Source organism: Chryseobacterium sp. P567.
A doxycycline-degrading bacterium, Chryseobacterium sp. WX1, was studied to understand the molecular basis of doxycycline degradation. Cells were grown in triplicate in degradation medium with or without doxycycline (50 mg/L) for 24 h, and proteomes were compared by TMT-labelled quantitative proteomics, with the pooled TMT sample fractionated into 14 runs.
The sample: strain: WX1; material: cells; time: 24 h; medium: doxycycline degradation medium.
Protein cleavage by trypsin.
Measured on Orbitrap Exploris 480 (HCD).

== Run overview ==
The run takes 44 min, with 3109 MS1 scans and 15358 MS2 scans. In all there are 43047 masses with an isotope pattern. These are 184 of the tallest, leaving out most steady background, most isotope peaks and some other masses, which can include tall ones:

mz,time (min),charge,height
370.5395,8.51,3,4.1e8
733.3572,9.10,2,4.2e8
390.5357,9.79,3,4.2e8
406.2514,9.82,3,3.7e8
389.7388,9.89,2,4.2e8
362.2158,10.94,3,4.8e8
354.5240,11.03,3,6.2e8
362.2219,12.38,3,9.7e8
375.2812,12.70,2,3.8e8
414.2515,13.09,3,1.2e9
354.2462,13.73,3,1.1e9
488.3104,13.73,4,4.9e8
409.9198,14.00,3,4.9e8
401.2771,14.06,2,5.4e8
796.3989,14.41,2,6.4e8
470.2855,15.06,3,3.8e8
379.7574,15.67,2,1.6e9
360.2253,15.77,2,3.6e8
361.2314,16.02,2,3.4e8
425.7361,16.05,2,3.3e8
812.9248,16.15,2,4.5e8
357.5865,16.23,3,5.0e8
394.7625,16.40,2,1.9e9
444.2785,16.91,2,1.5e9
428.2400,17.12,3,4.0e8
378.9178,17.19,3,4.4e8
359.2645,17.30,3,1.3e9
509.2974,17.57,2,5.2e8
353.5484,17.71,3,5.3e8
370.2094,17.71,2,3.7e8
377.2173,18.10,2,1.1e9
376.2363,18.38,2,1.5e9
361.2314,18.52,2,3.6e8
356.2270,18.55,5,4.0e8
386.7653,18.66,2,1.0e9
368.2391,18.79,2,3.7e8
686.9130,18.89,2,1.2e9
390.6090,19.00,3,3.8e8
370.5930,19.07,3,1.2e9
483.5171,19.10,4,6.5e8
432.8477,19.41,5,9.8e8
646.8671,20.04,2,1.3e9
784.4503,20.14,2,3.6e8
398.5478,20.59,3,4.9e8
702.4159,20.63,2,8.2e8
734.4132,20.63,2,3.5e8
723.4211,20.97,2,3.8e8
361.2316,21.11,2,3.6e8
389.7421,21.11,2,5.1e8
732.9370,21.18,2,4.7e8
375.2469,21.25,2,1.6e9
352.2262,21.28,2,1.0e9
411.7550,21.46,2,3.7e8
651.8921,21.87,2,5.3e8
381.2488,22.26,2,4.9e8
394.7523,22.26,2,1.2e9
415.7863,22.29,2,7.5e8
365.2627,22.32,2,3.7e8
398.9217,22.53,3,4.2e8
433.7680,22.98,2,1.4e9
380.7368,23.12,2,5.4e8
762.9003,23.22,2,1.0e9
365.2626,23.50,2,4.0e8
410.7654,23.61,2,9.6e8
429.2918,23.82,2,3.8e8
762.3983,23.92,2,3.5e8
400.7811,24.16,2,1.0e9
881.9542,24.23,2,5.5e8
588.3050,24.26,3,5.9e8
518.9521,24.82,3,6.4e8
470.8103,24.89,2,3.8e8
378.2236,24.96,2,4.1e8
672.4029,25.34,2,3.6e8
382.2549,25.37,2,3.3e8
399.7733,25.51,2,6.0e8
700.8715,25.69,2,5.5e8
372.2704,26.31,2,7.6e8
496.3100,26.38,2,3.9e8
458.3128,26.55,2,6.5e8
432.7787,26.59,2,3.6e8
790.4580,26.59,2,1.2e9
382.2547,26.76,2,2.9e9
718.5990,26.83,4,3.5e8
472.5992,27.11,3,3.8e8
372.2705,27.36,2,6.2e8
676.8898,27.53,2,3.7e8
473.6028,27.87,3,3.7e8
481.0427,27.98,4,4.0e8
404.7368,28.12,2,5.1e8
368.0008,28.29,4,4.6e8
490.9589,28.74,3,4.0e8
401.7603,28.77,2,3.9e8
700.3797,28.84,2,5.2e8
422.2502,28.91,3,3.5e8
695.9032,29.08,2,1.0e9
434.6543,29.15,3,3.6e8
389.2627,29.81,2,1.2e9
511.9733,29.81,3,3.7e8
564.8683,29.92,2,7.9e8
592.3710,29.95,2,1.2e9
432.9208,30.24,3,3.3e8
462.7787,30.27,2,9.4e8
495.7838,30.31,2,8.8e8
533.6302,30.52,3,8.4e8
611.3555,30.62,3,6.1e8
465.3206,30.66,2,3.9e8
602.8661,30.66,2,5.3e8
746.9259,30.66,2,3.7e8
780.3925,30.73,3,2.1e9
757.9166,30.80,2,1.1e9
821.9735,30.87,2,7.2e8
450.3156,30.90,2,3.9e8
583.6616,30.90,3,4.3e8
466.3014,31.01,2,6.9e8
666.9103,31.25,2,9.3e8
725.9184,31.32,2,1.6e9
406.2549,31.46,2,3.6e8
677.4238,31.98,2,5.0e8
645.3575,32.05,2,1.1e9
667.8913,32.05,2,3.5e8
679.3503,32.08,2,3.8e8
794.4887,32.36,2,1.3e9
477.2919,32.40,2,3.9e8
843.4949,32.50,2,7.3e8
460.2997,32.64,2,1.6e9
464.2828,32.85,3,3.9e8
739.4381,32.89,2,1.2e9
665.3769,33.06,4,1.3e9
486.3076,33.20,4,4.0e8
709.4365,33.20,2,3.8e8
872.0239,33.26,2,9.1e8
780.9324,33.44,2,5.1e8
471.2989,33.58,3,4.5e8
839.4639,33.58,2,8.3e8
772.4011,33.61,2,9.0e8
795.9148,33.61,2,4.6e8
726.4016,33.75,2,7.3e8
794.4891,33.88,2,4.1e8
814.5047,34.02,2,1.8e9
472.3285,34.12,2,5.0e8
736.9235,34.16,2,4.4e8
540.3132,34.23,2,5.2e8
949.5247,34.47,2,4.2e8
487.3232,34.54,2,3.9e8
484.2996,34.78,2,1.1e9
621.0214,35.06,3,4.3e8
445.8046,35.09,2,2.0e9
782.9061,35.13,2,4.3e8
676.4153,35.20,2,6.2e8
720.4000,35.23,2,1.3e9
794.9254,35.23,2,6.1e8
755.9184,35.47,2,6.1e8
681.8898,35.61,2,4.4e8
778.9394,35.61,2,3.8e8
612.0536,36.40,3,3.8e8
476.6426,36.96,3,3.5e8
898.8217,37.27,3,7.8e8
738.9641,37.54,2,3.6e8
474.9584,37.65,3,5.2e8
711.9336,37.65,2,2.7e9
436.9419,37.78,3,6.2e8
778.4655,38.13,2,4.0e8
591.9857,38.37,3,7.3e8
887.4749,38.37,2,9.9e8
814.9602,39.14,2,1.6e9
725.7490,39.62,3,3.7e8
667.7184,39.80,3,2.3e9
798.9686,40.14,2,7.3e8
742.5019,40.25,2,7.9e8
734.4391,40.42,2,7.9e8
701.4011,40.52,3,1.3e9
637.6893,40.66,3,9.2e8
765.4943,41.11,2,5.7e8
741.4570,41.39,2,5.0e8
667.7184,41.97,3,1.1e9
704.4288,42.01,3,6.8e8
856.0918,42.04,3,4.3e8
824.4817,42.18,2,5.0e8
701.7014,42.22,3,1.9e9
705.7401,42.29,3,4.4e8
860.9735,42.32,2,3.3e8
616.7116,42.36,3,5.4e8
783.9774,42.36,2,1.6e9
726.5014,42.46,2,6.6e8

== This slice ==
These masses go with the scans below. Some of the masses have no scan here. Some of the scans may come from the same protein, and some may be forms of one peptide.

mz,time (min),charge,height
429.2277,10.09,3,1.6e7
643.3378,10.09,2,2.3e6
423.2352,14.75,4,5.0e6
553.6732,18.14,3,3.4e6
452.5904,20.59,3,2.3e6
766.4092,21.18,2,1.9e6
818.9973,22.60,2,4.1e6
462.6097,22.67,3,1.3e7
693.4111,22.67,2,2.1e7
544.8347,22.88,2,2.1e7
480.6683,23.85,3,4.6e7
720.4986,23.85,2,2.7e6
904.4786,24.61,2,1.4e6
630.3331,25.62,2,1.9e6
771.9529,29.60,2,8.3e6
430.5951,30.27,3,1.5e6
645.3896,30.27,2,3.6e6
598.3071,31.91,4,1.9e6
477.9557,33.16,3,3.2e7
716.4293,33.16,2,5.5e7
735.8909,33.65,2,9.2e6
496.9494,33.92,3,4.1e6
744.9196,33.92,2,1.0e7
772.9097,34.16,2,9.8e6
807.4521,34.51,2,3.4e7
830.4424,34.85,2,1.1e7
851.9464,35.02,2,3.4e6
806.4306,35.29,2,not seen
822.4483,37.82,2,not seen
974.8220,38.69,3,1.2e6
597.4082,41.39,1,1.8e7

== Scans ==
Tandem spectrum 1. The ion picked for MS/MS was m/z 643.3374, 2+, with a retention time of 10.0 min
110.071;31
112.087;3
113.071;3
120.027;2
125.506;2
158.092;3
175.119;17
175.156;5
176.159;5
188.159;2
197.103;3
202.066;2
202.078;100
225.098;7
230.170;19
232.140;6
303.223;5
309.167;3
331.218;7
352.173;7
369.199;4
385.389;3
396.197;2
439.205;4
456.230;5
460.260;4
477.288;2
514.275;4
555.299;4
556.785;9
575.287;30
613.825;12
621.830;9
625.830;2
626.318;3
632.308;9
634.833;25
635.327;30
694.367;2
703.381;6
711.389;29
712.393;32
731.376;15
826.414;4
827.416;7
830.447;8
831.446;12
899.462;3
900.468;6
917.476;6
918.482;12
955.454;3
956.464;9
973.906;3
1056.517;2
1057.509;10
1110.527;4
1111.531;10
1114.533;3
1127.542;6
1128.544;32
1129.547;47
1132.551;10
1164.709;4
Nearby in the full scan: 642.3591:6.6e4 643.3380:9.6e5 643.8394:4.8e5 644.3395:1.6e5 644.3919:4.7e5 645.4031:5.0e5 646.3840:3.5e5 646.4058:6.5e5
Suggested sequence: (tmt)-TEN(deam)GVVSHGR
Conf.: 99%
Alternative assignments: -
Peak labels: H immonium = 110.07, R-NH3 immonium = 112.09, y1-NH3 = 158.09, y1 = 175.12, intact tag = 230.17, y2 = 232.14, a1 = 303.22, b1 = 331.22, y3-NH3 = 352.17, y3 = 369.20, y4-NH3 = 439.21, y4 = 456.23, b2 = 460.26, y5 = 555.30, b3 = 575.29, b4 = 632.31, y7-NH3 = 694.37, a5 = 703.38, y7 = 711.39, b5 = 731.38, y8 = 826.41, b6 = 830.45, b7-H2O = 899.46, b7 = 917.48, y9 = 955.45

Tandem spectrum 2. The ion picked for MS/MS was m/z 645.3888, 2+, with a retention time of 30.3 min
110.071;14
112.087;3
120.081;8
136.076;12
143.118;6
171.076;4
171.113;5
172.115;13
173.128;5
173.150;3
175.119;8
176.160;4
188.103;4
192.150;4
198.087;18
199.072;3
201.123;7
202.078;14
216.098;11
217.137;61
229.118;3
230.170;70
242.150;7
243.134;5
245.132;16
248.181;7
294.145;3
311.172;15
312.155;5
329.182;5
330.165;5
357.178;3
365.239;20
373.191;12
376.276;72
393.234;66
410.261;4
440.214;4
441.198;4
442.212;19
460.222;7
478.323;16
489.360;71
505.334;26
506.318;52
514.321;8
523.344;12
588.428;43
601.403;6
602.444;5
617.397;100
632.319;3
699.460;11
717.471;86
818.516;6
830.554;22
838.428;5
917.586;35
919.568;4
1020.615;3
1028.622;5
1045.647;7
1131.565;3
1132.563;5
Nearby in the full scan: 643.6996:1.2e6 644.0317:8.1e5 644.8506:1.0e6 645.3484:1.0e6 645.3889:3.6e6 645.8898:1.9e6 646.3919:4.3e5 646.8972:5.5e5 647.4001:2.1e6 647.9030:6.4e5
Suggested sequence: MIQSIEVIK(tmt)
Conf.: 99%
Alternative assignments: -
Peak labels: int SI-CO = 173.13, int QS-CO = 188.10, int QS-H2O = 198.09, int SI = 201.12, int QS = 216.10, a2 = 217.14, int EV = 229.12, intact tag = 230.17, int IQ = 242.15, int IE = 243.13, b2 = 245.13, int IQS-H2O = 311.17, int SIE-H2O = 312.16, int IQS = 329.18, int SIE = 330.17, b3 = 373.19, y1 = 376.28, b4-H2O = 442.21, b4 = 460.22, y2 = 489.36, y7-H2O²⁺ = 514.32, y3 = 588.43, y4-H2O = 699.46, y4 = 717.47, y5 = 830.55, y6 = 917.59, y7-NH3 = 1028.62, y7 = 1045.65

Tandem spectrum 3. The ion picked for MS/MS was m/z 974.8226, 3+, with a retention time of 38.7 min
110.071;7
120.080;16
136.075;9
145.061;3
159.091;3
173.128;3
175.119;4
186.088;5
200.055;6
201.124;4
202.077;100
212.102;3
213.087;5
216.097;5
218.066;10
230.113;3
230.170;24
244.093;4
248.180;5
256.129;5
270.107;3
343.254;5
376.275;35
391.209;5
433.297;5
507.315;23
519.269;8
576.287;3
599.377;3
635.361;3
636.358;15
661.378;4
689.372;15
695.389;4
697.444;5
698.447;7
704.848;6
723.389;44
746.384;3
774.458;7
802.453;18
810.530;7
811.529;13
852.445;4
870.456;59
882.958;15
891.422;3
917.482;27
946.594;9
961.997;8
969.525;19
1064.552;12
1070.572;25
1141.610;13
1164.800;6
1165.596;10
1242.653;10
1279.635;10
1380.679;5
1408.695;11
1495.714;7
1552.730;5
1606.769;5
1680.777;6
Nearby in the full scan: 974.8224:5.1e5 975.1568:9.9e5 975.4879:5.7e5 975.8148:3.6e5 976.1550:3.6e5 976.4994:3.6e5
Suggested sequence: RYAQGLLDFTNESGQTATVFSEMK(tmt)
Conf.: 99%
Alternative assignments: -
Peak labels: F immonium = 120.08, Y immonium = 136.08, int SG = 145.06, int TV-CO = 173.13, int QG = 186.09, int TV = 201.12, int QT-H2O = 212.10, int TN = 216.10, int QT = 230.11, intact tag = 230.17, int NE = 244.09, y1 = 376.28, b3 = 391.21, y2 = 507.32, b4 = 519.27, b5 = 576.29, y3 = 636.36, a6 = 661.38, b6 = 689.37, b12²⁺ = 704.85, y4 = 723.39, a7 = 774.46, b7 = 802.45, y5-H2O = 852.45, y5 = 870.46, b16²⁺ = 891.42, b8 = 917.48, y6 = 969.53, b9 = 1064.55, y7 = 1070.57, y8 = 1141.61, b10 = 1165.60, y9 = 1242.65, b11 = 1279.64, b13 = 1495.71, b14 = 1552.73

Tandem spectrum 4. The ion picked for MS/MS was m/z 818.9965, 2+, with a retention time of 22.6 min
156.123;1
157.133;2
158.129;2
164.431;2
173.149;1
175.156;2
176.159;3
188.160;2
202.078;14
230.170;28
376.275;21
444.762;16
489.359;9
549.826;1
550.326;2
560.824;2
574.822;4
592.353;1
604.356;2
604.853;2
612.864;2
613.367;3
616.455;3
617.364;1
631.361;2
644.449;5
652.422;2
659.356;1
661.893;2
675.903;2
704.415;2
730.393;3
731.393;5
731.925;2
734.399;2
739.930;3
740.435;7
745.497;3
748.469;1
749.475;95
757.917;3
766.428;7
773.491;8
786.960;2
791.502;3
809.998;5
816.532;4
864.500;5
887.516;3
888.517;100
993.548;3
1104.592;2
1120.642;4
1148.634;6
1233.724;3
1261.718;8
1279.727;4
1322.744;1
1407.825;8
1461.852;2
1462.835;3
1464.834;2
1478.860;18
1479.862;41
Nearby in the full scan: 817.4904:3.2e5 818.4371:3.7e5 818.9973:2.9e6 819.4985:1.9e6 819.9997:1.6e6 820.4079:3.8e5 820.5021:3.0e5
Suggested sequence: (tmt)-GK(tmt)EDPYLK(tmt)
Conf.: 99%
Alternative assignments: -
Peak labels: intact tag = 230.17, y1 = 376.28, b4²⁺ = 444.76, y2 = 489.36, b6²⁺ = 574.82, a2 = 616.46, b7²⁺ = 631.36, b2 = 644.45, y3 = 652.42, y7²⁺ = 675.90, a3 = 745.50, y4 = 749.48, b3 = 773.49, precursor-H2O²⁺ = 810.00, y5 = 864.50, b4 = 888.52, y6 = 993.55, a6 = 1120.64, b6 = 1148.63, a7 = 1233.72, b7 = 1261.72

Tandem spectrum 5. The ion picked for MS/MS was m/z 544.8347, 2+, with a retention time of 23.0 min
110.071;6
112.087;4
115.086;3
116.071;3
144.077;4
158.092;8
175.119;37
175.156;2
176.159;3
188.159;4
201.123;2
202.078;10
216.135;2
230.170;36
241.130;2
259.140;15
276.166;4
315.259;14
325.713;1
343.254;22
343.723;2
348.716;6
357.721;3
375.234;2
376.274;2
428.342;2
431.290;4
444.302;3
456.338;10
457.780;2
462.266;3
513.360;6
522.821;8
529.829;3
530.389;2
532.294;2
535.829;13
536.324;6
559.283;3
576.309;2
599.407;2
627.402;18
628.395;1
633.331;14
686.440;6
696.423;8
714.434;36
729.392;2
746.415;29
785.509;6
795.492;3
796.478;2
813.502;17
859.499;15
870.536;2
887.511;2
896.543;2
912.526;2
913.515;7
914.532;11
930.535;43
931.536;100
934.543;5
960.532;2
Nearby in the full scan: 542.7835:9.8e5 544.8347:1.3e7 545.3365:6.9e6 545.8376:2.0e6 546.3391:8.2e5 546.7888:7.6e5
Suggested sequence: (tmt)-LLGNSVTR
Conf.: 99%
Alternative assignments: -
Peak labels: R-NH3 immonium = 112.09, y1-NH3 = 158.09, y1 = 175.12, int VT = 201.12, intact tag = 230.17, y2-NH3 = 259.14, y2 = 276.17, a1 = 315.26, b1 = 343.25, y3 = 375.23, a2 = 428.34, b2 = 456.34, y4 = 462.27, b3 = 513.36, precursor-H2O²⁺ = 535.83, precursor-NH3²⁺ = 536.32, y5-NH3 = 559.28, y5 = 576.31, a4 = 599.41, b4 = 627.40, y6 = 633.33, a5 = 686.44, b5-H2O = 696.42, b5 = 714.43, y7-NH3 = 729.39, y7 = 746.42, a6 = 785.51, b6-H2O = 795.49, b6-NH3 = 796.48, b6 = 813.50, b7-H2O = 896.54

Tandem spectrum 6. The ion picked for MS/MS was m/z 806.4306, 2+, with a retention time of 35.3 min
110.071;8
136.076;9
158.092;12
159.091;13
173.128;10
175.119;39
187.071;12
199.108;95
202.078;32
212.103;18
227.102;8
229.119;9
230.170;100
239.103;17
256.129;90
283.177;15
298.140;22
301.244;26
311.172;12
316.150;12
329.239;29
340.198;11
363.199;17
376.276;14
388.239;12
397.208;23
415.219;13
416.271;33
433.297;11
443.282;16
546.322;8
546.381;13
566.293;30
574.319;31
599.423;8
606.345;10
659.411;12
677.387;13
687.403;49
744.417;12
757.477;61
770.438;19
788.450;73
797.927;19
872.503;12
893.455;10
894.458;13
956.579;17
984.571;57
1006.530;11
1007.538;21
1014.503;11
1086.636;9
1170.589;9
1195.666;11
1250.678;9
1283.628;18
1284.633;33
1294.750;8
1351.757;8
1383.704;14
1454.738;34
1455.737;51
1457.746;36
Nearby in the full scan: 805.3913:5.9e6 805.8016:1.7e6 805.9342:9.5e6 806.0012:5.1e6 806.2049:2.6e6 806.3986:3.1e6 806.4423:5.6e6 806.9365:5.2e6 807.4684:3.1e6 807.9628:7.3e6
Suggested sequence: (tmt)-VNYAESLLESTR via the M+1 peak
Conf.: 75%
Alternative assignments: (tmt)-VNYAESLIESTR via the M+1 peak - 10%
Peak labels (top candidate): Y immonium = 136.08, y1-NH3 = 158.09, y1 = 175.12, intact tag = 230.17, a1 = 301.24, b1 = 329.24, y3 = 363.20, b2 = 443.28, b3 = 606.35, b4 = 677.39, b6 = 893.46, b6 13C = 894.46

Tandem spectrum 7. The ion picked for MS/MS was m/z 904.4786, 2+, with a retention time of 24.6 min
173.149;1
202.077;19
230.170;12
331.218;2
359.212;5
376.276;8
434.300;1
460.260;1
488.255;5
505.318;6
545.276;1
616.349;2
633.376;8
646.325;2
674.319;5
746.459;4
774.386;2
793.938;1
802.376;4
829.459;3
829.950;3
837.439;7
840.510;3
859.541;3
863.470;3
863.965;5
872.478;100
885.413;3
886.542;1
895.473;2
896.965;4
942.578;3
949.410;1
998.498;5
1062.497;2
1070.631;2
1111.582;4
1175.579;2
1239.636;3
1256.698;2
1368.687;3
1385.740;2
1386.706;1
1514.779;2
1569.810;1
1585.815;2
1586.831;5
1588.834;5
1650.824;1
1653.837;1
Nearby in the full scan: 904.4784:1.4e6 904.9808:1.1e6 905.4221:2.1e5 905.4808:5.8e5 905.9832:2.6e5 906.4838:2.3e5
Suggested sequence: (tmt)-EEGEQM(ox)LIQEK(tmt)
Conf.: 99%
Alternative assignments: -
Peak labels: intact tag = 230.17, a1 = 331.22, b1 = 359.21, y1 = 376.28, a2 = 460.26, b2 = 488.26, y2 = 505.32, b3 = 545.28, y3-NH3 = 616.35, y3 = 633.38, a4 = 646.33, b4 = 674.32, y4 = 746.46, a5 = 774.39, b5 = 802.38, y5 = 859.54, precursor-CH4SO²⁺ = 872.48, b6-CH4SO = 885.41, precursor-H2O²⁺ = 895.47, y6-CH4SO = 942.58, b6 = 949.41, b7-CH4SO = 998.50, b7 = 1062.50, b8-CH4SO = 1111.58, b8 = 1175.58, b9-CH4SO = 1239.64, y9-CH4SO = 1256.70, b10-CH4SO = 1368.69, y10-CH4SO = 1385.74

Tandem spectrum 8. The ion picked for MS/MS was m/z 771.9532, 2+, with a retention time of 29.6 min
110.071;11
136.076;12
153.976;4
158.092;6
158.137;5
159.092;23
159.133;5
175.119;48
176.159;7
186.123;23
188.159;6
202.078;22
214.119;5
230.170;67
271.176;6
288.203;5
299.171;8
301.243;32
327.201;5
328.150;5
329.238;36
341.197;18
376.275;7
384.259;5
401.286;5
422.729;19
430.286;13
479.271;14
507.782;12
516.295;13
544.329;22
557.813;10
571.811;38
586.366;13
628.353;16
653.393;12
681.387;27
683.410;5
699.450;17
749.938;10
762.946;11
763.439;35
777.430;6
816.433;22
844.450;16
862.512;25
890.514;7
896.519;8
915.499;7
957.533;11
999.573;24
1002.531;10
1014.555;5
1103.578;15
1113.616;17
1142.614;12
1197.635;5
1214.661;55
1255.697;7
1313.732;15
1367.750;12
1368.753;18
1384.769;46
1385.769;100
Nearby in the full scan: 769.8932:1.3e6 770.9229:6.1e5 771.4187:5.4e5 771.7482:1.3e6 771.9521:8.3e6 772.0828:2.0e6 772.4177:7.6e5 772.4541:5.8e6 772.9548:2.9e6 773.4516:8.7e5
Suggested sequence: (tmt)-VTNHYLGQLIR
Conf.: 99%
Alternative assignments: -
Peak labels: H immonium = 110.07, Y immonium = 136.08, y1-NH3 = 158.09, y1 = 175.12, intact tag = 230.17, y2-NH3 = 271.18, y2 = 288.20, int LGQ = 299.17, a1 = 301.24, b1 = 329.24, y3-NH3 = 384.26, y3 = 401.29, b5²⁺ = 422.73, b2 = 430.29, b6²⁺ = 479.27, b7²⁺ = 507.78, b3 = 544.33, b8²⁺ = 571.81, y5 = 586.37, b9²⁺ = 628.35, a4 = 653.39, b4 = 681.39, y6 = 699.45, precursor-H2O²⁺ = 762.95, precursor-NH3²⁺ = 763.44, b5 = 844.45, y7 = 862.51, b6 = 957.53, y8 = 999.57, b7 = 1014.56, y9 = 1113.62, b8 = 1142.61, y10-NH3 = 1197.64, y10 = 1214.66, b9 = 1255.70

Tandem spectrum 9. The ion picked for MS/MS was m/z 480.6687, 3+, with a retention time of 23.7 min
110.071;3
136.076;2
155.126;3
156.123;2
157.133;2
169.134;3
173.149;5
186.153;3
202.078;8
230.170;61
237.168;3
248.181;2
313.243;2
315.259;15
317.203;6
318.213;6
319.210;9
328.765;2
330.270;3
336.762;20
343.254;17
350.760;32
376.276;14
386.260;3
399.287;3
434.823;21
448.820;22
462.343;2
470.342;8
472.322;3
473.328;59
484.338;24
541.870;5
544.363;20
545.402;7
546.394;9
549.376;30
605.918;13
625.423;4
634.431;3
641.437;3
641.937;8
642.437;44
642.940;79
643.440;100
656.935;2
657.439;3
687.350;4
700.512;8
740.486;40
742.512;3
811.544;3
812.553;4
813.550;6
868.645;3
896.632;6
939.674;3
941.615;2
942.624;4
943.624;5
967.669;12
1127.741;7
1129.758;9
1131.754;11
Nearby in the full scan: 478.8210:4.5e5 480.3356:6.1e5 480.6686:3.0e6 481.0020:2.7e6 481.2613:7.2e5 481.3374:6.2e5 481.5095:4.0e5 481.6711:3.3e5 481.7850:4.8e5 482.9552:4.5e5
Suggested sequence: (tmt)-IK(tmt)PVAPK(tmt)
Conf.: 99%
Alternative assignments: -
Peak labels: intact tag = 230.17, y2²⁺ = 237.17, a1 = 315.26, b1 = 343.25, b2²⁺ = 350.76, y1 = 376.28, b3²⁺ = 399.29, b4²⁺ = 448.82, y2 = 473.33, b5²⁺ = 484.34, y3 = 544.36, y6²⁺ = 549.38, y4-H2O = 625.42, y4 = 643.44, b2 = 700.51, y5 = 740.49, b4 = 896.63, a5 = 939.67, b5 = 967.67

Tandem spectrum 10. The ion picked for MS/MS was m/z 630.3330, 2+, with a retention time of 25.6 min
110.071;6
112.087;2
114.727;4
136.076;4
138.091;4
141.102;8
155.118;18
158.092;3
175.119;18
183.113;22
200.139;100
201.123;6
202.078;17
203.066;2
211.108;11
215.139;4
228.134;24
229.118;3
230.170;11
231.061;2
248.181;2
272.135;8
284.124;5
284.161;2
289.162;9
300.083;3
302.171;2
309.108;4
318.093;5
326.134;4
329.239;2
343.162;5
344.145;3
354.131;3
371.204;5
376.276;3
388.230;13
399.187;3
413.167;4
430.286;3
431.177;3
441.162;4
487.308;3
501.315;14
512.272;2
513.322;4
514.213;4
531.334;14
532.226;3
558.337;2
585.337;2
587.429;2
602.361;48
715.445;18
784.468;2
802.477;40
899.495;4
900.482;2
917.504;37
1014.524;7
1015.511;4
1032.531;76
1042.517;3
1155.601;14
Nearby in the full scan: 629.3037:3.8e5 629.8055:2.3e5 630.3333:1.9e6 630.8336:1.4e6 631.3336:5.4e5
Suggested sequence: NLDDSITLVNR
Conf.: 99%
Alternative assignments: -
Peak labels: R-NH3 immonium = 112.09, y1-NH3 = 158.09, y1 = 175.12, int SI-H2O = 183.11, a2 = 200.14, int SI = 201.12, int DS = 203.07, b2-NH3 = 211.11, int IT = 215.14, b2 = 228.13, int LD = 229.12, int DD = 231.06, y2-NH3 = 272.14, int SIT-H2O = 284.16, y2 = 289.16, int DDS-H2O = 300.08, int SIT = 302.17, int DDS = 318.09, b3-NH3 = 326.13, b3 = 343.16, int LDD = 344.15, y3-NH3 = 371.20, y3 = 388.23, int LDDS = 431.18, b4-NH3 = 441.16, y4 = 501.32, y5-NH3 = 585.34, y5 = 602.36, y6 = 715.45, y7-H2O = 784.47, y7 = 802.48, y8-H2O = 899.50, y8-NH3 = 900.48, y8 = 917.50, y9-H2O = 1014.52, y9-NH3 = 1015.51, y9 = 1032.53

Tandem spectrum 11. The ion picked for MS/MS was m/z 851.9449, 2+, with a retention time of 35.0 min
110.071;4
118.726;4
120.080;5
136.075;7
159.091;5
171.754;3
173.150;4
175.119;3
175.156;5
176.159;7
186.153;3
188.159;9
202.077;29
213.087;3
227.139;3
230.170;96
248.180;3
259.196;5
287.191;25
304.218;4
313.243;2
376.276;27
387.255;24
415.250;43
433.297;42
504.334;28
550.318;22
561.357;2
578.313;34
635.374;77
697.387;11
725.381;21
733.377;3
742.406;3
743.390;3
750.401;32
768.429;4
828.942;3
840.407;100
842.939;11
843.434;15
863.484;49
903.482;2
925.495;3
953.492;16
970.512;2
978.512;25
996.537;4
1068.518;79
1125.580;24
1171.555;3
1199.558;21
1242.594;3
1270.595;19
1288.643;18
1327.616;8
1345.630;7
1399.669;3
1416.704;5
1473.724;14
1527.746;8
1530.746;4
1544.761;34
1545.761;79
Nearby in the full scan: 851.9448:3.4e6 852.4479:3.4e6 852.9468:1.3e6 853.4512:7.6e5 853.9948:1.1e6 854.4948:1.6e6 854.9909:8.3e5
Suggested sequence: (tmt)-GQYFDIDMAGK(tmt)
Conf.: 99%
Alternative assignments: -
Peak labels: F immonium = 120.08, Y immonium = 136.08, intact tag = 230.17, a1 = 259.20, b1 = 287.19, y1 = 376.28, a2 = 387.26, b2 = 415.25, y2 = 433.30, y3 = 504.33, a3 = 550.32, b3 = 578.31, y4 = 635.37, a4 = 697.39, b4 = 725.38, y5-NH3 = 733.38, y5 = 750.40, b5 = 840.41, precursor-H2O²⁺ = 842.94, precursor-NH3²⁺ = 843.43, y6 = 863.48, a6 = 925.50, b6 = 953.49, y7 = 978.51, b7 = 1068.52, y8 = 1125.58, b8 = 1199.56, a9 = 1242.59, b9 = 1270.60, y9 = 1288.64, b10 = 1327.62, y10-NH3 = 1399.67, y10 = 1416.70

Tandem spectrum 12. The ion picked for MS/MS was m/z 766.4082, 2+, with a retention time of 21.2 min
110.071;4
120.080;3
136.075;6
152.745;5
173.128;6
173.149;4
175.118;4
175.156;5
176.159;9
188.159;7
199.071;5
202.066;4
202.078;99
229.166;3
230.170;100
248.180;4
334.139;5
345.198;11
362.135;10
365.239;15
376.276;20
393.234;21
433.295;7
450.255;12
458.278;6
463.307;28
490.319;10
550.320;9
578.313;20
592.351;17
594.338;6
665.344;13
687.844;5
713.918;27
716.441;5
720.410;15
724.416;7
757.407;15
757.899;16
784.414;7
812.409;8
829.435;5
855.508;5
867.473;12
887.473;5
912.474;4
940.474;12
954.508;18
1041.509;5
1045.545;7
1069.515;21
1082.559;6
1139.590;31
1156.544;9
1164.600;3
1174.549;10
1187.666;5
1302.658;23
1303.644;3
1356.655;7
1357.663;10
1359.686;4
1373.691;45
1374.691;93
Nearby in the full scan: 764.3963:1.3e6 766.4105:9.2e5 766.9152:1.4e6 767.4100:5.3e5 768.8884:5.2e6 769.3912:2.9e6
Suggested sequence: (tmt)-YGQSFQESK(tmt)
Conf.: 99%
Alternative assignments: -
Peak labels: F immonium = 120.08, Y immonium = 136.08, intact tag = 230.17, a1 = 365.24, y1 = 376.28, b1 = 393.23, b2 = 450.26, y2 = 463.31, a3 = 550.32, b3 = 578.31, y3 = 592.35, b4 = 665.34, y4 = 720.41, precursor-H2O²⁺ = 757.41, precursor-NH3²⁺ = 757.90, a5 = 784.41, b5 = 812.41, y5 = 867.47, a6 = 912.47, b6 = 940.47, y6 = 954.51, b7 = 1069.52, y7 = 1082.56, y8 = 1139.59, b8 = 1156.54

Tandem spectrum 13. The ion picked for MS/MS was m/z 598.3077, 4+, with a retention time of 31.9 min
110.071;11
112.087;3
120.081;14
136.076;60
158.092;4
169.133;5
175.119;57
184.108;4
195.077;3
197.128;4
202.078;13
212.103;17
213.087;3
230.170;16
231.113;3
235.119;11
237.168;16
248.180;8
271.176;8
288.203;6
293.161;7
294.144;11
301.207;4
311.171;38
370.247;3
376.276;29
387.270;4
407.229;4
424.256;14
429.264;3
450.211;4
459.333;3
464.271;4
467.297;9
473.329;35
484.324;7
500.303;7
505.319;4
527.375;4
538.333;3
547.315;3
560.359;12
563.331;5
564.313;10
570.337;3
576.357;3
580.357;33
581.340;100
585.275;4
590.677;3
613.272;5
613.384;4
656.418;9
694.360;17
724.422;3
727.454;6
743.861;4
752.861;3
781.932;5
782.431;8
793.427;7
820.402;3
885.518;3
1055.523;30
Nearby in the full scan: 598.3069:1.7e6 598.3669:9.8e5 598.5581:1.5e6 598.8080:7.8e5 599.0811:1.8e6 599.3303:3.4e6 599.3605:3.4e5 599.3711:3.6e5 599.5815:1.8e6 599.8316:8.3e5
Suggested sequence: (tmt)-AYTEVFDPHTNYYSPK(tmt)
Conf.: 99%
Alternative assignments: -
Peak labels: H immonium = 110.07, F immonium = 120.08, Y immonium = 136.08, intact tag = 230.17, y2²⁺ = 237.17, b1 = 301.21, y1 = 376.28, int PHTN = 450.21, b2 = 464.27, y2 = 473.33, y3 = 560.36, int PHTNY = 613.27, b4 = 694.36, b11-H2O²⁺ = 743.86, b11²⁺ = 752.86, b5 = 793.43, b7 = 1055.52

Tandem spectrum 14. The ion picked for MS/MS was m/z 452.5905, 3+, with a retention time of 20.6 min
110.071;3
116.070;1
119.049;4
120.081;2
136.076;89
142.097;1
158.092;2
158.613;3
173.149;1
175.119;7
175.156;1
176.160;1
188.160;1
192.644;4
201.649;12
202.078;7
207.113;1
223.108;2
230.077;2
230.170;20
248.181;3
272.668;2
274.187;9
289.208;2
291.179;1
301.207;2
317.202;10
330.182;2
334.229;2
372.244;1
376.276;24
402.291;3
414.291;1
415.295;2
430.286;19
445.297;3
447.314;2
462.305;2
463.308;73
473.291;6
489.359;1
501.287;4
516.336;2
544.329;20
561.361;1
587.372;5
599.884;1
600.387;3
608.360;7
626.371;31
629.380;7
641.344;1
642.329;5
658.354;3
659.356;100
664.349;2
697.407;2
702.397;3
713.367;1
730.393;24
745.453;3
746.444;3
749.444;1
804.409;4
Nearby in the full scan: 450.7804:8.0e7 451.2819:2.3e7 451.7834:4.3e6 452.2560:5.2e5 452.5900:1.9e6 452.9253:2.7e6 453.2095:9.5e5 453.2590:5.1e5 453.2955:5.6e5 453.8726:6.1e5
Suggested sequence: (tmt)-SINDAYSK(tmt)
Conf.: 99%
Alternative assignments: -
Peak labels: Y immonium = 136.08, int ND = 230.08, intact tag = 230.17, a1 = 289.21, b1 = 317.20, y1 = 376.28, a2 = 402.29, b2 = 430.29, y2-H2O = 445.30, y2 = 463.31, a3 = 516.34, b3 = 544.33, y3-H2O = 608.36, y3 = 626.37, b4-H2O = 641.34, b4-NH3 = 642.33, b4 = 659.36, y4 = 697.41, a5 = 702.40, b5-NH3 = 713.37, b5 = 730.39

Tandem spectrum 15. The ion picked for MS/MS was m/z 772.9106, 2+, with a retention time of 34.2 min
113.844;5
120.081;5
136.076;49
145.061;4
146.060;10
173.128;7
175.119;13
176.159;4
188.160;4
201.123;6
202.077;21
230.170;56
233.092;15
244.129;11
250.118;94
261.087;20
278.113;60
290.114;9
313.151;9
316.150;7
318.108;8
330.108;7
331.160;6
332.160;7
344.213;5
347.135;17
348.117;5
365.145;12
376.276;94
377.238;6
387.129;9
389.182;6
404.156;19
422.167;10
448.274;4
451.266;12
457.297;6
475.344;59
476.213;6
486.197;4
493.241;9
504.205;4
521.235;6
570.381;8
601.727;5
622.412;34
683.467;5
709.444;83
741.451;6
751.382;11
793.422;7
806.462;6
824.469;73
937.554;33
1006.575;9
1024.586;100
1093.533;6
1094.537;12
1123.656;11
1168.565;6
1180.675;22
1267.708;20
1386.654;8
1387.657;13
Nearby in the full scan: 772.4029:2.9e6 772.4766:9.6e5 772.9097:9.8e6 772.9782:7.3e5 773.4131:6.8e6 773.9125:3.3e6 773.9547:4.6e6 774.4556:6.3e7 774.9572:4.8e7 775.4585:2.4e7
Suggested sequence: NYSGVSLDSFVK(tmt)
Conf.: 99%
Alternative assignments: -
Peak labels: F immonium = 120.08, Y immonium = 136.08, int SG = 145.06, int SL-CO = 173.13, int SL = 201.12, intact tag = 230.17, int SGV = 244.13, a2 = 250.12, b2-NH3 = 261.09, b2 = 278.11, int SLD = 316.15, int SGVS = 331.16, b3-H2O = 347.14, b3-NH3 = 348.12, b3 = 365.15, y1 = 376.28, b4-H2O = 404.16, b4 = 422.17, y2 = 475.34, a5 = 493.24, b5-NH3 = 504.21, b5 = 521.24, y3 = 622.41, y4 = 709.44, y5-H2O = 806.46, y5 = 824.47, y6 = 937.55, y7-H2O = 1006.58, y7 = 1024.59, y8 = 1123.66, y9 = 1180.68, y10 = 1267.71

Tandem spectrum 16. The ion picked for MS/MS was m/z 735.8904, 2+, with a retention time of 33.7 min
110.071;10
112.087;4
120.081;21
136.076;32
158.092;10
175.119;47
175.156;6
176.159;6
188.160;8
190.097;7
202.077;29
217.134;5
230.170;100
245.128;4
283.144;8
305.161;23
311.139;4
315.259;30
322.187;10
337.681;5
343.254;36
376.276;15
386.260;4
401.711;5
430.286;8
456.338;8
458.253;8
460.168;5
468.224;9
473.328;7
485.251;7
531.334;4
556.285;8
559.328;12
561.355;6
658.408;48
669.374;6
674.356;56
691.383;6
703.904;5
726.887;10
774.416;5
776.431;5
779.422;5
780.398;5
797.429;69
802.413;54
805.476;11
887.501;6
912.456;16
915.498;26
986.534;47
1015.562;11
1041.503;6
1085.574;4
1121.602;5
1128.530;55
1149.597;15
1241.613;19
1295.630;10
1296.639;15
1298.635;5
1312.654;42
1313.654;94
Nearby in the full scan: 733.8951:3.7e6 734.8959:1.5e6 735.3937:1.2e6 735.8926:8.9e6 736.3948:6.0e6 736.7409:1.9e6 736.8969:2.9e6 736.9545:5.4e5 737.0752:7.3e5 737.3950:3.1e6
Suggested sequence: (tmt)-ISEDQLAYFR
Conf.: 99%
Alternative assignments: -
Peak labels: R-NH3 immonium = 112.09, F immonium = 120.08, Y immonium = 136.08, y1-NH3 = 158.09, y1 = 175.12, intact tag = 230.17, int YF-CO = 283.14, y2-NH3 = 305.16, int YF = 311.14, a1 = 315.26, y2 = 322.19, b1 = 343.25, b2 = 430.29, int SEDQ = 460.17, y3-NH3 = 468.22, y3 = 485.25, a3 = 531.33, y4 = 556.29, b3 = 559.33, y5 = 669.37, b4 = 674.36, precursor-H2O²⁺ = 726.89, a5 = 774.42, y6-NH3 = 780.40, y6 = 797.43, b5 = 802.41, a6 = 887.50, y7 = 912.46, b6 = 915.50, b7 = 986.53, y8 = 1041.50, a8 = 1121.60, y9 = 1128.53, b8 = 1149.60

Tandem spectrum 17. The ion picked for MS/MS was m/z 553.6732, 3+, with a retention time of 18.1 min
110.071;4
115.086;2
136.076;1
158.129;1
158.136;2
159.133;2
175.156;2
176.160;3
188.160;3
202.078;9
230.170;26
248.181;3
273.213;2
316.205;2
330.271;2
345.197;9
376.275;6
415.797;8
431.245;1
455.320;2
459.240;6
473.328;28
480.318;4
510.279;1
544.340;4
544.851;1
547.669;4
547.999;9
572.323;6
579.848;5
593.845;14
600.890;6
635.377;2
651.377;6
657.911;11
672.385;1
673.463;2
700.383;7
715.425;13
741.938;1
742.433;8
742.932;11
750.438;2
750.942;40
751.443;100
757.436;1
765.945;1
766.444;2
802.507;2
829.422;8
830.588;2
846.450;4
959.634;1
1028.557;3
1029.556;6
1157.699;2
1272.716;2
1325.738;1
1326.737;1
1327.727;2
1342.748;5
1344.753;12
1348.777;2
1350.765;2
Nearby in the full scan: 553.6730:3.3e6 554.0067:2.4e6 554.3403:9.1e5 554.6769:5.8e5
Suggested sequence: (tmt)-DNLQEK(tmt)PK(tmt)
Conf.: 99%
Alternative assignments: -
Peak labels: intact tag = 230.17, b1 = 345.20, y1 = 376.28, y3²⁺ = 415.80, a2 = 431.25, y2-H2O = 455.32, b2 = 459.24, y2 = 473.33, y4²⁺ = 480.32, precursor-H2O³⁺ = 547.67, precursor-NH3³⁺ = 548.00, b3 = 572.32, b6²⁺ = 593.85, y6²⁺ = 600.89, y7²⁺ = 657.91, a4 = 672.39, b4 = 700.38, b5 = 829.42, y3 = 830.59, y4 = 959.63

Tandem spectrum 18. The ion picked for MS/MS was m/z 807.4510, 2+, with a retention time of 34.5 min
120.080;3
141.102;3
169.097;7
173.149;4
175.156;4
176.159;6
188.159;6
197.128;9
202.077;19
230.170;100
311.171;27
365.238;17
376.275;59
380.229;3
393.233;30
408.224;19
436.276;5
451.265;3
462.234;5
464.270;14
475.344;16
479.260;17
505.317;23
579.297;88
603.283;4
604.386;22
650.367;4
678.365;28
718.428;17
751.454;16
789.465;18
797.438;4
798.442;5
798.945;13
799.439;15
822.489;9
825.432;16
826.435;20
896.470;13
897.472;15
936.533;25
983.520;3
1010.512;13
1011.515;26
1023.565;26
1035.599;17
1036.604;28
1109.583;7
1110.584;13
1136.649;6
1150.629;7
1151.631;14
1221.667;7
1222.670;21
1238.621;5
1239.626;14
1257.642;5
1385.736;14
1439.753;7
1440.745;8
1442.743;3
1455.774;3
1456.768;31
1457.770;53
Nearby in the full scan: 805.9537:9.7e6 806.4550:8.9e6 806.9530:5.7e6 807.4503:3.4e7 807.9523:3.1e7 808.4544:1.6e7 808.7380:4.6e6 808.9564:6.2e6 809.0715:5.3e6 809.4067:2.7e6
Suggested sequence: (tmt)-YADVFANVEK(tmt)
Conf.: 99%
Alternative assignments: -
Peak labels: F immonium = 120.08, intact tag = 230.17, a1 = 365.24, y1 = 376.28, b1 = 393.23, a2 = 436.28, b2 = 464.27, y2 = 505.32, b3 = 579.30, y3 = 604.39, a4 = 650.37, b4 = 678.37, y4 = 718.43, y5 = 789.47, a5 = 797.44, precursor-H2O²⁺ = 798.44, b5 = 825.43, b6 = 896.47, y6 = 936.53, b7 = 1010.51, y7 = 1035.60, b8 = 1109.58, y8 = 1150.63, y9 = 1221.67, b9 = 1238.62

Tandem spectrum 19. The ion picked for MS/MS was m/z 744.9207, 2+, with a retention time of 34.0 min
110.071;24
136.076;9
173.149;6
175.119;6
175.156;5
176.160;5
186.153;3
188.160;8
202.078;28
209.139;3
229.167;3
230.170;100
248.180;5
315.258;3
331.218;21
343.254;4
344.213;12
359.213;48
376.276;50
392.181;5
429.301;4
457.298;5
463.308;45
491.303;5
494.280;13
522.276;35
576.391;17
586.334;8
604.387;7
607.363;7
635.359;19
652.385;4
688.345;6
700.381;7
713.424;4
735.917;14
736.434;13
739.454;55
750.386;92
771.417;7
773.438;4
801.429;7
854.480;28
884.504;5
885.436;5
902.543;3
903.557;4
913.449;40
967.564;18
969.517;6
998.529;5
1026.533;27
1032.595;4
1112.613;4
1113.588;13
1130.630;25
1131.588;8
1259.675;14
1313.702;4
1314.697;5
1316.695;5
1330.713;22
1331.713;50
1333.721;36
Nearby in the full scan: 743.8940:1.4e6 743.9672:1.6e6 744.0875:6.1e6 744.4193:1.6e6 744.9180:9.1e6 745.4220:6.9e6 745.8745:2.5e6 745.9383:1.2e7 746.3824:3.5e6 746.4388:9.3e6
Suggested sequence: (tmt)-EYLDYISK(tmt)
Conf.: 99%
Alternative assignments: -
Peak labels: Y immonium = 136.08, intact tag = 230.17, a1 = 331.22, b1 = 359.21, y1 = 376.28, int YLD = 392.18, y2 = 463.31, a2 = 494.28, b2 = 522.28, y3 = 576.39, a3 = 607.36, b3 = 635.36, precursor-H2O²⁺ = 735.92, y4 = 739.45, b4 = 750.39, y5 = 854.48, b5 = 913.45, y6 = 967.56, b6 = 1026.53, y7-H2O = 1112.61, y7 = 1130.63

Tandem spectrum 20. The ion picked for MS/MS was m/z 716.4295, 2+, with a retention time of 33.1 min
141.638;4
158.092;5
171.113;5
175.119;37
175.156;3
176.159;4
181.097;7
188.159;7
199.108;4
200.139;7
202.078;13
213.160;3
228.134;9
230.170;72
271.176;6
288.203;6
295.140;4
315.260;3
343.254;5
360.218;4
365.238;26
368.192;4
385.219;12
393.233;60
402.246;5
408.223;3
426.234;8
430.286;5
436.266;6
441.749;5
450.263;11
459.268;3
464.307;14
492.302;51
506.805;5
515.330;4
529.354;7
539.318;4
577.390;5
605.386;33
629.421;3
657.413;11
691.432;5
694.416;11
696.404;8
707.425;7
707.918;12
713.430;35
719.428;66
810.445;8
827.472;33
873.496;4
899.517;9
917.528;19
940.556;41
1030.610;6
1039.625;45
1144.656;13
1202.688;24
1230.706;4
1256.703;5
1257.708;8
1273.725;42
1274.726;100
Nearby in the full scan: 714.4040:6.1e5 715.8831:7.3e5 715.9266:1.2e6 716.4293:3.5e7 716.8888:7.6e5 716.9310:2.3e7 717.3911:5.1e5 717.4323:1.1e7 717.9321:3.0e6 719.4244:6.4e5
Suggested sequence: (tmt)-YVINPTINIR
Conf.: 99%
Alternative assignments: -
Peak labels: y1-NH3 = 158.09, int PT-CO = 171.11, y1 = 175.12, int PT-H2O = 181.10, int PT = 199.11, int IN-CO = 200.14, int VI = 213.16, int IN = 228.13, intact tag = 230.17, y2-NH3 = 271.18, y2 = 288.20, a1 = 365.24, y3-NH3 = 385.22, b1 = 393.23, y3 = 402.25, int INPT = 426.23, a2 = 464.31, b2 = 492.30, y4 = 515.33, int PTINI = 539.32, a3 = 577.39, b3 = 605.39, a4 = 691.43, y6-NH3 = 696.40, precursor-H2O²⁺ = 707.43, precursor-NH3²⁺ = 707.92, y6 = 713.43, b4 = 719.43, y7-NH3 = 810.45, y7 = 827.47, b6-H2O = 899.52, b6 = 917.53, y8 = 940.56, b7 = 1030.61, y9 = 1039.63, b8 = 1144.66

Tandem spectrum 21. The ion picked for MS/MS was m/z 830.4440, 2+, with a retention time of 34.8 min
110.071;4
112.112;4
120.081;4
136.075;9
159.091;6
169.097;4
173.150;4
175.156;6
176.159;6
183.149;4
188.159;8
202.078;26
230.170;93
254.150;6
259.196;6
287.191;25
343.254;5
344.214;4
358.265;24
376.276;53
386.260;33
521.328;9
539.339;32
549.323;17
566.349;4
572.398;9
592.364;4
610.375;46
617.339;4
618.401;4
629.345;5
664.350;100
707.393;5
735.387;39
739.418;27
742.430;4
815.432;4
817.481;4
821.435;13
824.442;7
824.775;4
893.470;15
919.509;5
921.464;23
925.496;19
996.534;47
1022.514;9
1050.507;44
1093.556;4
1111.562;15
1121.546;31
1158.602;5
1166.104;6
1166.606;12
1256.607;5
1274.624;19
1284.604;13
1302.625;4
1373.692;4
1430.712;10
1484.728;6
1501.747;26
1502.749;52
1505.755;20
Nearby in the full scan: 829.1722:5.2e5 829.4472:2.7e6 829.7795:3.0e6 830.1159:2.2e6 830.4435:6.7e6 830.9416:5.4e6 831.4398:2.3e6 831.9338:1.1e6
Suggested sequence: (tmt)-GVYDAWEAYK(tmt)
Conf.: 99%
Alternative assignments: -
Peak labels: Y immonium = 136.08, W immonium = 159.09, intact tag = 230.17, a1 = 259.20, b1 = 287.19, a2 = 358.27, y1 = 376.28, b2 = 386.26, a3 = 521.33, y2 = 539.34, b3 = 549.32, y3-H2O = 592.36, y3 = 610.38, b4 = 664.35, a5 = 707.39, b5 = 735.39, y4 = 739.42, precursor-H2O²⁺ = 821.44, a6 = 893.47, b6 = 921.46, y5 = 925.50, y6 = 996.53, a7 = 1022.51, b7 = 1050.51, y7-H2O = 1093.56, y7 = 1111.56, b8 = 1121.55, y8-H2O = 1256.61, y8 = 1274.62, b9 = 1284.60, y9 = 1373.69

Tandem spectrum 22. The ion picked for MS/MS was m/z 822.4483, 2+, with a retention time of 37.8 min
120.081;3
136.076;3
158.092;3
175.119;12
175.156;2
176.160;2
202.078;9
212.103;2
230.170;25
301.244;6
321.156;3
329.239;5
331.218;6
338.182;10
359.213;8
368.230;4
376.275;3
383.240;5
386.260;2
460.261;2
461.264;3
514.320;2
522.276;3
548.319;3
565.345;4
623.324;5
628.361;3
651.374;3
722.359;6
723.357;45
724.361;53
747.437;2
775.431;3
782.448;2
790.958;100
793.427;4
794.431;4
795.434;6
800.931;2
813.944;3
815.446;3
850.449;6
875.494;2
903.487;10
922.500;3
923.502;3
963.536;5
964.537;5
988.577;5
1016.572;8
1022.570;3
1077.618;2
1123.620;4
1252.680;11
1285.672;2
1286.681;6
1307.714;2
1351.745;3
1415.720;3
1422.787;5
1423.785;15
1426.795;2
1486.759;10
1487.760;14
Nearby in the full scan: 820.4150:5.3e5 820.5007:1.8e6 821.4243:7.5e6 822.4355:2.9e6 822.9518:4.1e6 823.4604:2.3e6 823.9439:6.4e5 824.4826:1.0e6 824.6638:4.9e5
Suggested sequence: (tmt)-EYTVAGLITEYR
Conf.: 95%
Alternative assignments: -
Peak labels: Y immonium = 136.08, y1-NH3 = 158.09, y1 = 175.12, intact tag = 230.17, y2-NH3 = 321.16, a1 = 331.22, y2 = 338.18, b1 = 359.21, b2 = 522.28, b3 = 623.32, b5 = 793.43, b6 = 850.45, y8 = 922.50, y8 13C = 923.50, b7 = 963.54, b7 13C = 964.54, y11 = 1285.67

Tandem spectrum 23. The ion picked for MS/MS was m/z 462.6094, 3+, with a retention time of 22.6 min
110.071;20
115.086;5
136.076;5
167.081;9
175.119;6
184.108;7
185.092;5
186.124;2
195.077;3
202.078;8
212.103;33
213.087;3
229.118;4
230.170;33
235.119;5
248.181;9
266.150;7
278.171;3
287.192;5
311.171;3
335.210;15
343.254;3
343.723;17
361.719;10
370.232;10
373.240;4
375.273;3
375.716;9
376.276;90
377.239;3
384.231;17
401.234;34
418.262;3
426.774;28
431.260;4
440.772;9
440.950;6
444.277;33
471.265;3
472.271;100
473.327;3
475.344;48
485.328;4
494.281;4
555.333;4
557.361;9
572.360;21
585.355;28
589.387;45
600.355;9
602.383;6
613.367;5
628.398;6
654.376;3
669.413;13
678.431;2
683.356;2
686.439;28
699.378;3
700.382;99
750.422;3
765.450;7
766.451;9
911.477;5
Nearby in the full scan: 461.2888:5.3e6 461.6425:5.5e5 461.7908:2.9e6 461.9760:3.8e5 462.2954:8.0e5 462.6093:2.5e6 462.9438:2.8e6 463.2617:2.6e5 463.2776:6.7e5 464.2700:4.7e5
Suggested sequence: (tmt)-GNALN(deam)PNVK(tmt)
Conf.: 99%
Alternative assignments: -
Peak labels: int PN-CO = 184.11, int N(deam)P-CO = 185.09, int PN = 212.10, int N(deam)P = 213.09, int LN(deam) = 229.12, intact tag = 230.17, b1 = 287.19, int PNV = 311.17, y4-NH3²⁺ = 335.21, y4²⁺ = 343.72, a2 = 373.24, y1 = 376.28, b2 = 401.23, a3 = 444.28, b3 = 472.27, y2 = 475.34, a4 = 557.36, y3-NH3 = 572.36, b4 = 585.36, y3 = 589.39, y4-NH3 = 669.41, b5-NH3 = 683.36, y4 = 686.44, b5 = 700.38, b7 = 911.48

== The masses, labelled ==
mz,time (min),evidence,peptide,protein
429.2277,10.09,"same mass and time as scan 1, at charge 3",(tmt)-TEN(deam)GVVSHGR,Polysaccharide export protein (A0A411DJR2)
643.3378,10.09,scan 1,(tmt)-TEN(deam)GVVSHGR,Polysaccharide export protein (A0A411DJR2)
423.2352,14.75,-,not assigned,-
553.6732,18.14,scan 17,(tmt)-DNLQEK(tmt)PK(tmt),DNA polymerase III subunit alpha (A0A411DLM8)
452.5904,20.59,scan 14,(tmt)-SINDAYSK(tmt),Tail-specific protease (A0A411DS04)
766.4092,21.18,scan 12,(tmt)-YGQSFQESK(tmt),DNA polymerase III subunit alpha (A0A411DLM8)
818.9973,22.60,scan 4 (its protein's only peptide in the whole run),(tmt)-GK(tmt)EDPYLK(tmt),ATP-binding cassette domain-containing protein (A0A411DR81) (rests on one peptide)
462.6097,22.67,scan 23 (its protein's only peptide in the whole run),(tmt)-GNALN(deam)PNVK(tmt),TonB C-terminal domain-containing protein (A0A411DRZ0) (rests on one peptide)
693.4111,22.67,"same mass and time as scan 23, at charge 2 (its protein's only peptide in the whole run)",(tmt)-GNALN(deam)PNVK(tmt),TonB C-terminal domain-containing protein (A0A411DRZ0) (rests on one peptide)
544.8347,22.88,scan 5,(tmt)-LLGNSVTR,Universal stress protein (A0A411DRT4)
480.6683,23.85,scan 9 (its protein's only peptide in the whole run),(tmt)-IK(tmt)PVAPK(tmt),Pyridoxamine 5'-phosphate oxidase (A0A411DJ08) (rests on one peptide)
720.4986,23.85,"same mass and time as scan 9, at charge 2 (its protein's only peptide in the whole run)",(tmt)-IK(tmt)PVAPK(tmt),Pyridoxamine 5'-phosphate oxidase (A0A411DJ08) (rests on one peptide)
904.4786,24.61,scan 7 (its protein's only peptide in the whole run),(tmt)-EEGEQM(ox)LIQEK(tmt),Polyphosphate kinase 2 family protein (A0A411DJS9) (rests on one peptide)
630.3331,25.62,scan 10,NLDDSITLVNR,GAF domain-containing protein (A0A411DPN5)
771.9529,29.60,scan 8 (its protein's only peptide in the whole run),(tmt)-VTNHYLGQLIR,DUF4872 domain-containing protein (A0A411DNZ3) (rests on one peptide)
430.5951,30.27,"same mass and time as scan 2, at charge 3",MIQSIEVIK(tmt),Universal stress protein (A0A411DRT4)
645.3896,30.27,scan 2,MIQSIEVIK(tmt),Universal stress protein (A0A411DRT4)
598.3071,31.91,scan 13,(tmt)-AYTEVFDPHTNYYSPK(tmt),Tail-specific protease (A0A411DS04)
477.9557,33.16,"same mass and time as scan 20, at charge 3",(tmt)-YVINPTINIR,Polysaccharide export protein (A0A411DJR2)
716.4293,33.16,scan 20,(tmt)-YVINPTINIR,Polysaccharide export protein (A0A411DJR2)
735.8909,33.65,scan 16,(tmt)-ISEDQLAYFR,DNA polymerase III subunit alpha (A0A411DLM8)
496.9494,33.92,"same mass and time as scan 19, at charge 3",(tmt)-EYLDYISK(tmt),GAF domain-containing protein (A0A411DPN5)
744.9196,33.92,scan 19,(tmt)-EYLDYISK(tmt),GAF domain-containing protein (A0A411DPN5)
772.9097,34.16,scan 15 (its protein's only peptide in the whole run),NYSGVSLDSFVK(tmt),hisD (rests on one peptide)
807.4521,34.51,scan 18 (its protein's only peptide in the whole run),(tmt)-YADVFANVEK(tmt),DUF1573 domain-containing protein (A0A411DHZ0) (rests on one peptide)
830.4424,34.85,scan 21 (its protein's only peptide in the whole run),(tmt)-GVYDAWEAYK(tmt),Alpha/beta hydrolase (A0A411DQN1) (rests on one peptide)
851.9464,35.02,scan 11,(tmt)-GQYFDIDMAGK(tmt),DNA polymerase III subunit alpha (A0A411DLM8)
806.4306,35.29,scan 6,(tmt)-VNYAESLLESTR via the M+1 peak (I or L uncertain),GAF domain-containing protein (A0A411DPN5)
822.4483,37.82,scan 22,(tmt)-EYTVAGLITEYR,DNA polymerase III subunit alpha (A0A411DLM8)
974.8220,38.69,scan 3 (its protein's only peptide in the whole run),RYAQGLLDFTNESGQTATVFSEMK(tmt),atpH (rests on one peptide)
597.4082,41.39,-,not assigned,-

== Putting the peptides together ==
- Scans 1 and 20: 2 peptides of Polysaccharide export protein (EU348_05110, A0A411DJR2, Chryseobacterium indologenes). These scans cover residues 141-150 and 201-210 of its 273 residues.
- Scans 2 and 5: 2 peptides of Universal stress protein (EU348_18580, A0A411DRT4, Chryseobacterium indologenes). These scans cover residues 118-125 and 214-222 of its 274 residues.
- Scans 6, 10 and 19: 3 peptides of GAF domain-containing protein (EU348_14140, A0A411DPN5, Chryseobacterium indologenes). These scans cover residues 37-48, 566-576 and 726-733 of its 770 residues.
- Scans 11, 12, 16, 17 and 22: 5 peptides of DNA polymerase III subunit alpha (EU348_08410, A0A411DLM8, Chryseobacterium indologenes). These scans cover residues 120-127, 198-207, 1192-1202, 1211-1219 and 1391-1402 of its 1555 residues.
- Scans 13 and 14: 2 peptides of Tail-specific protease (EU348_19075, A0A411DS04, Chryseobacterium indologenes). These scans cover residues 53-60 and 240-255 of its 709 residues.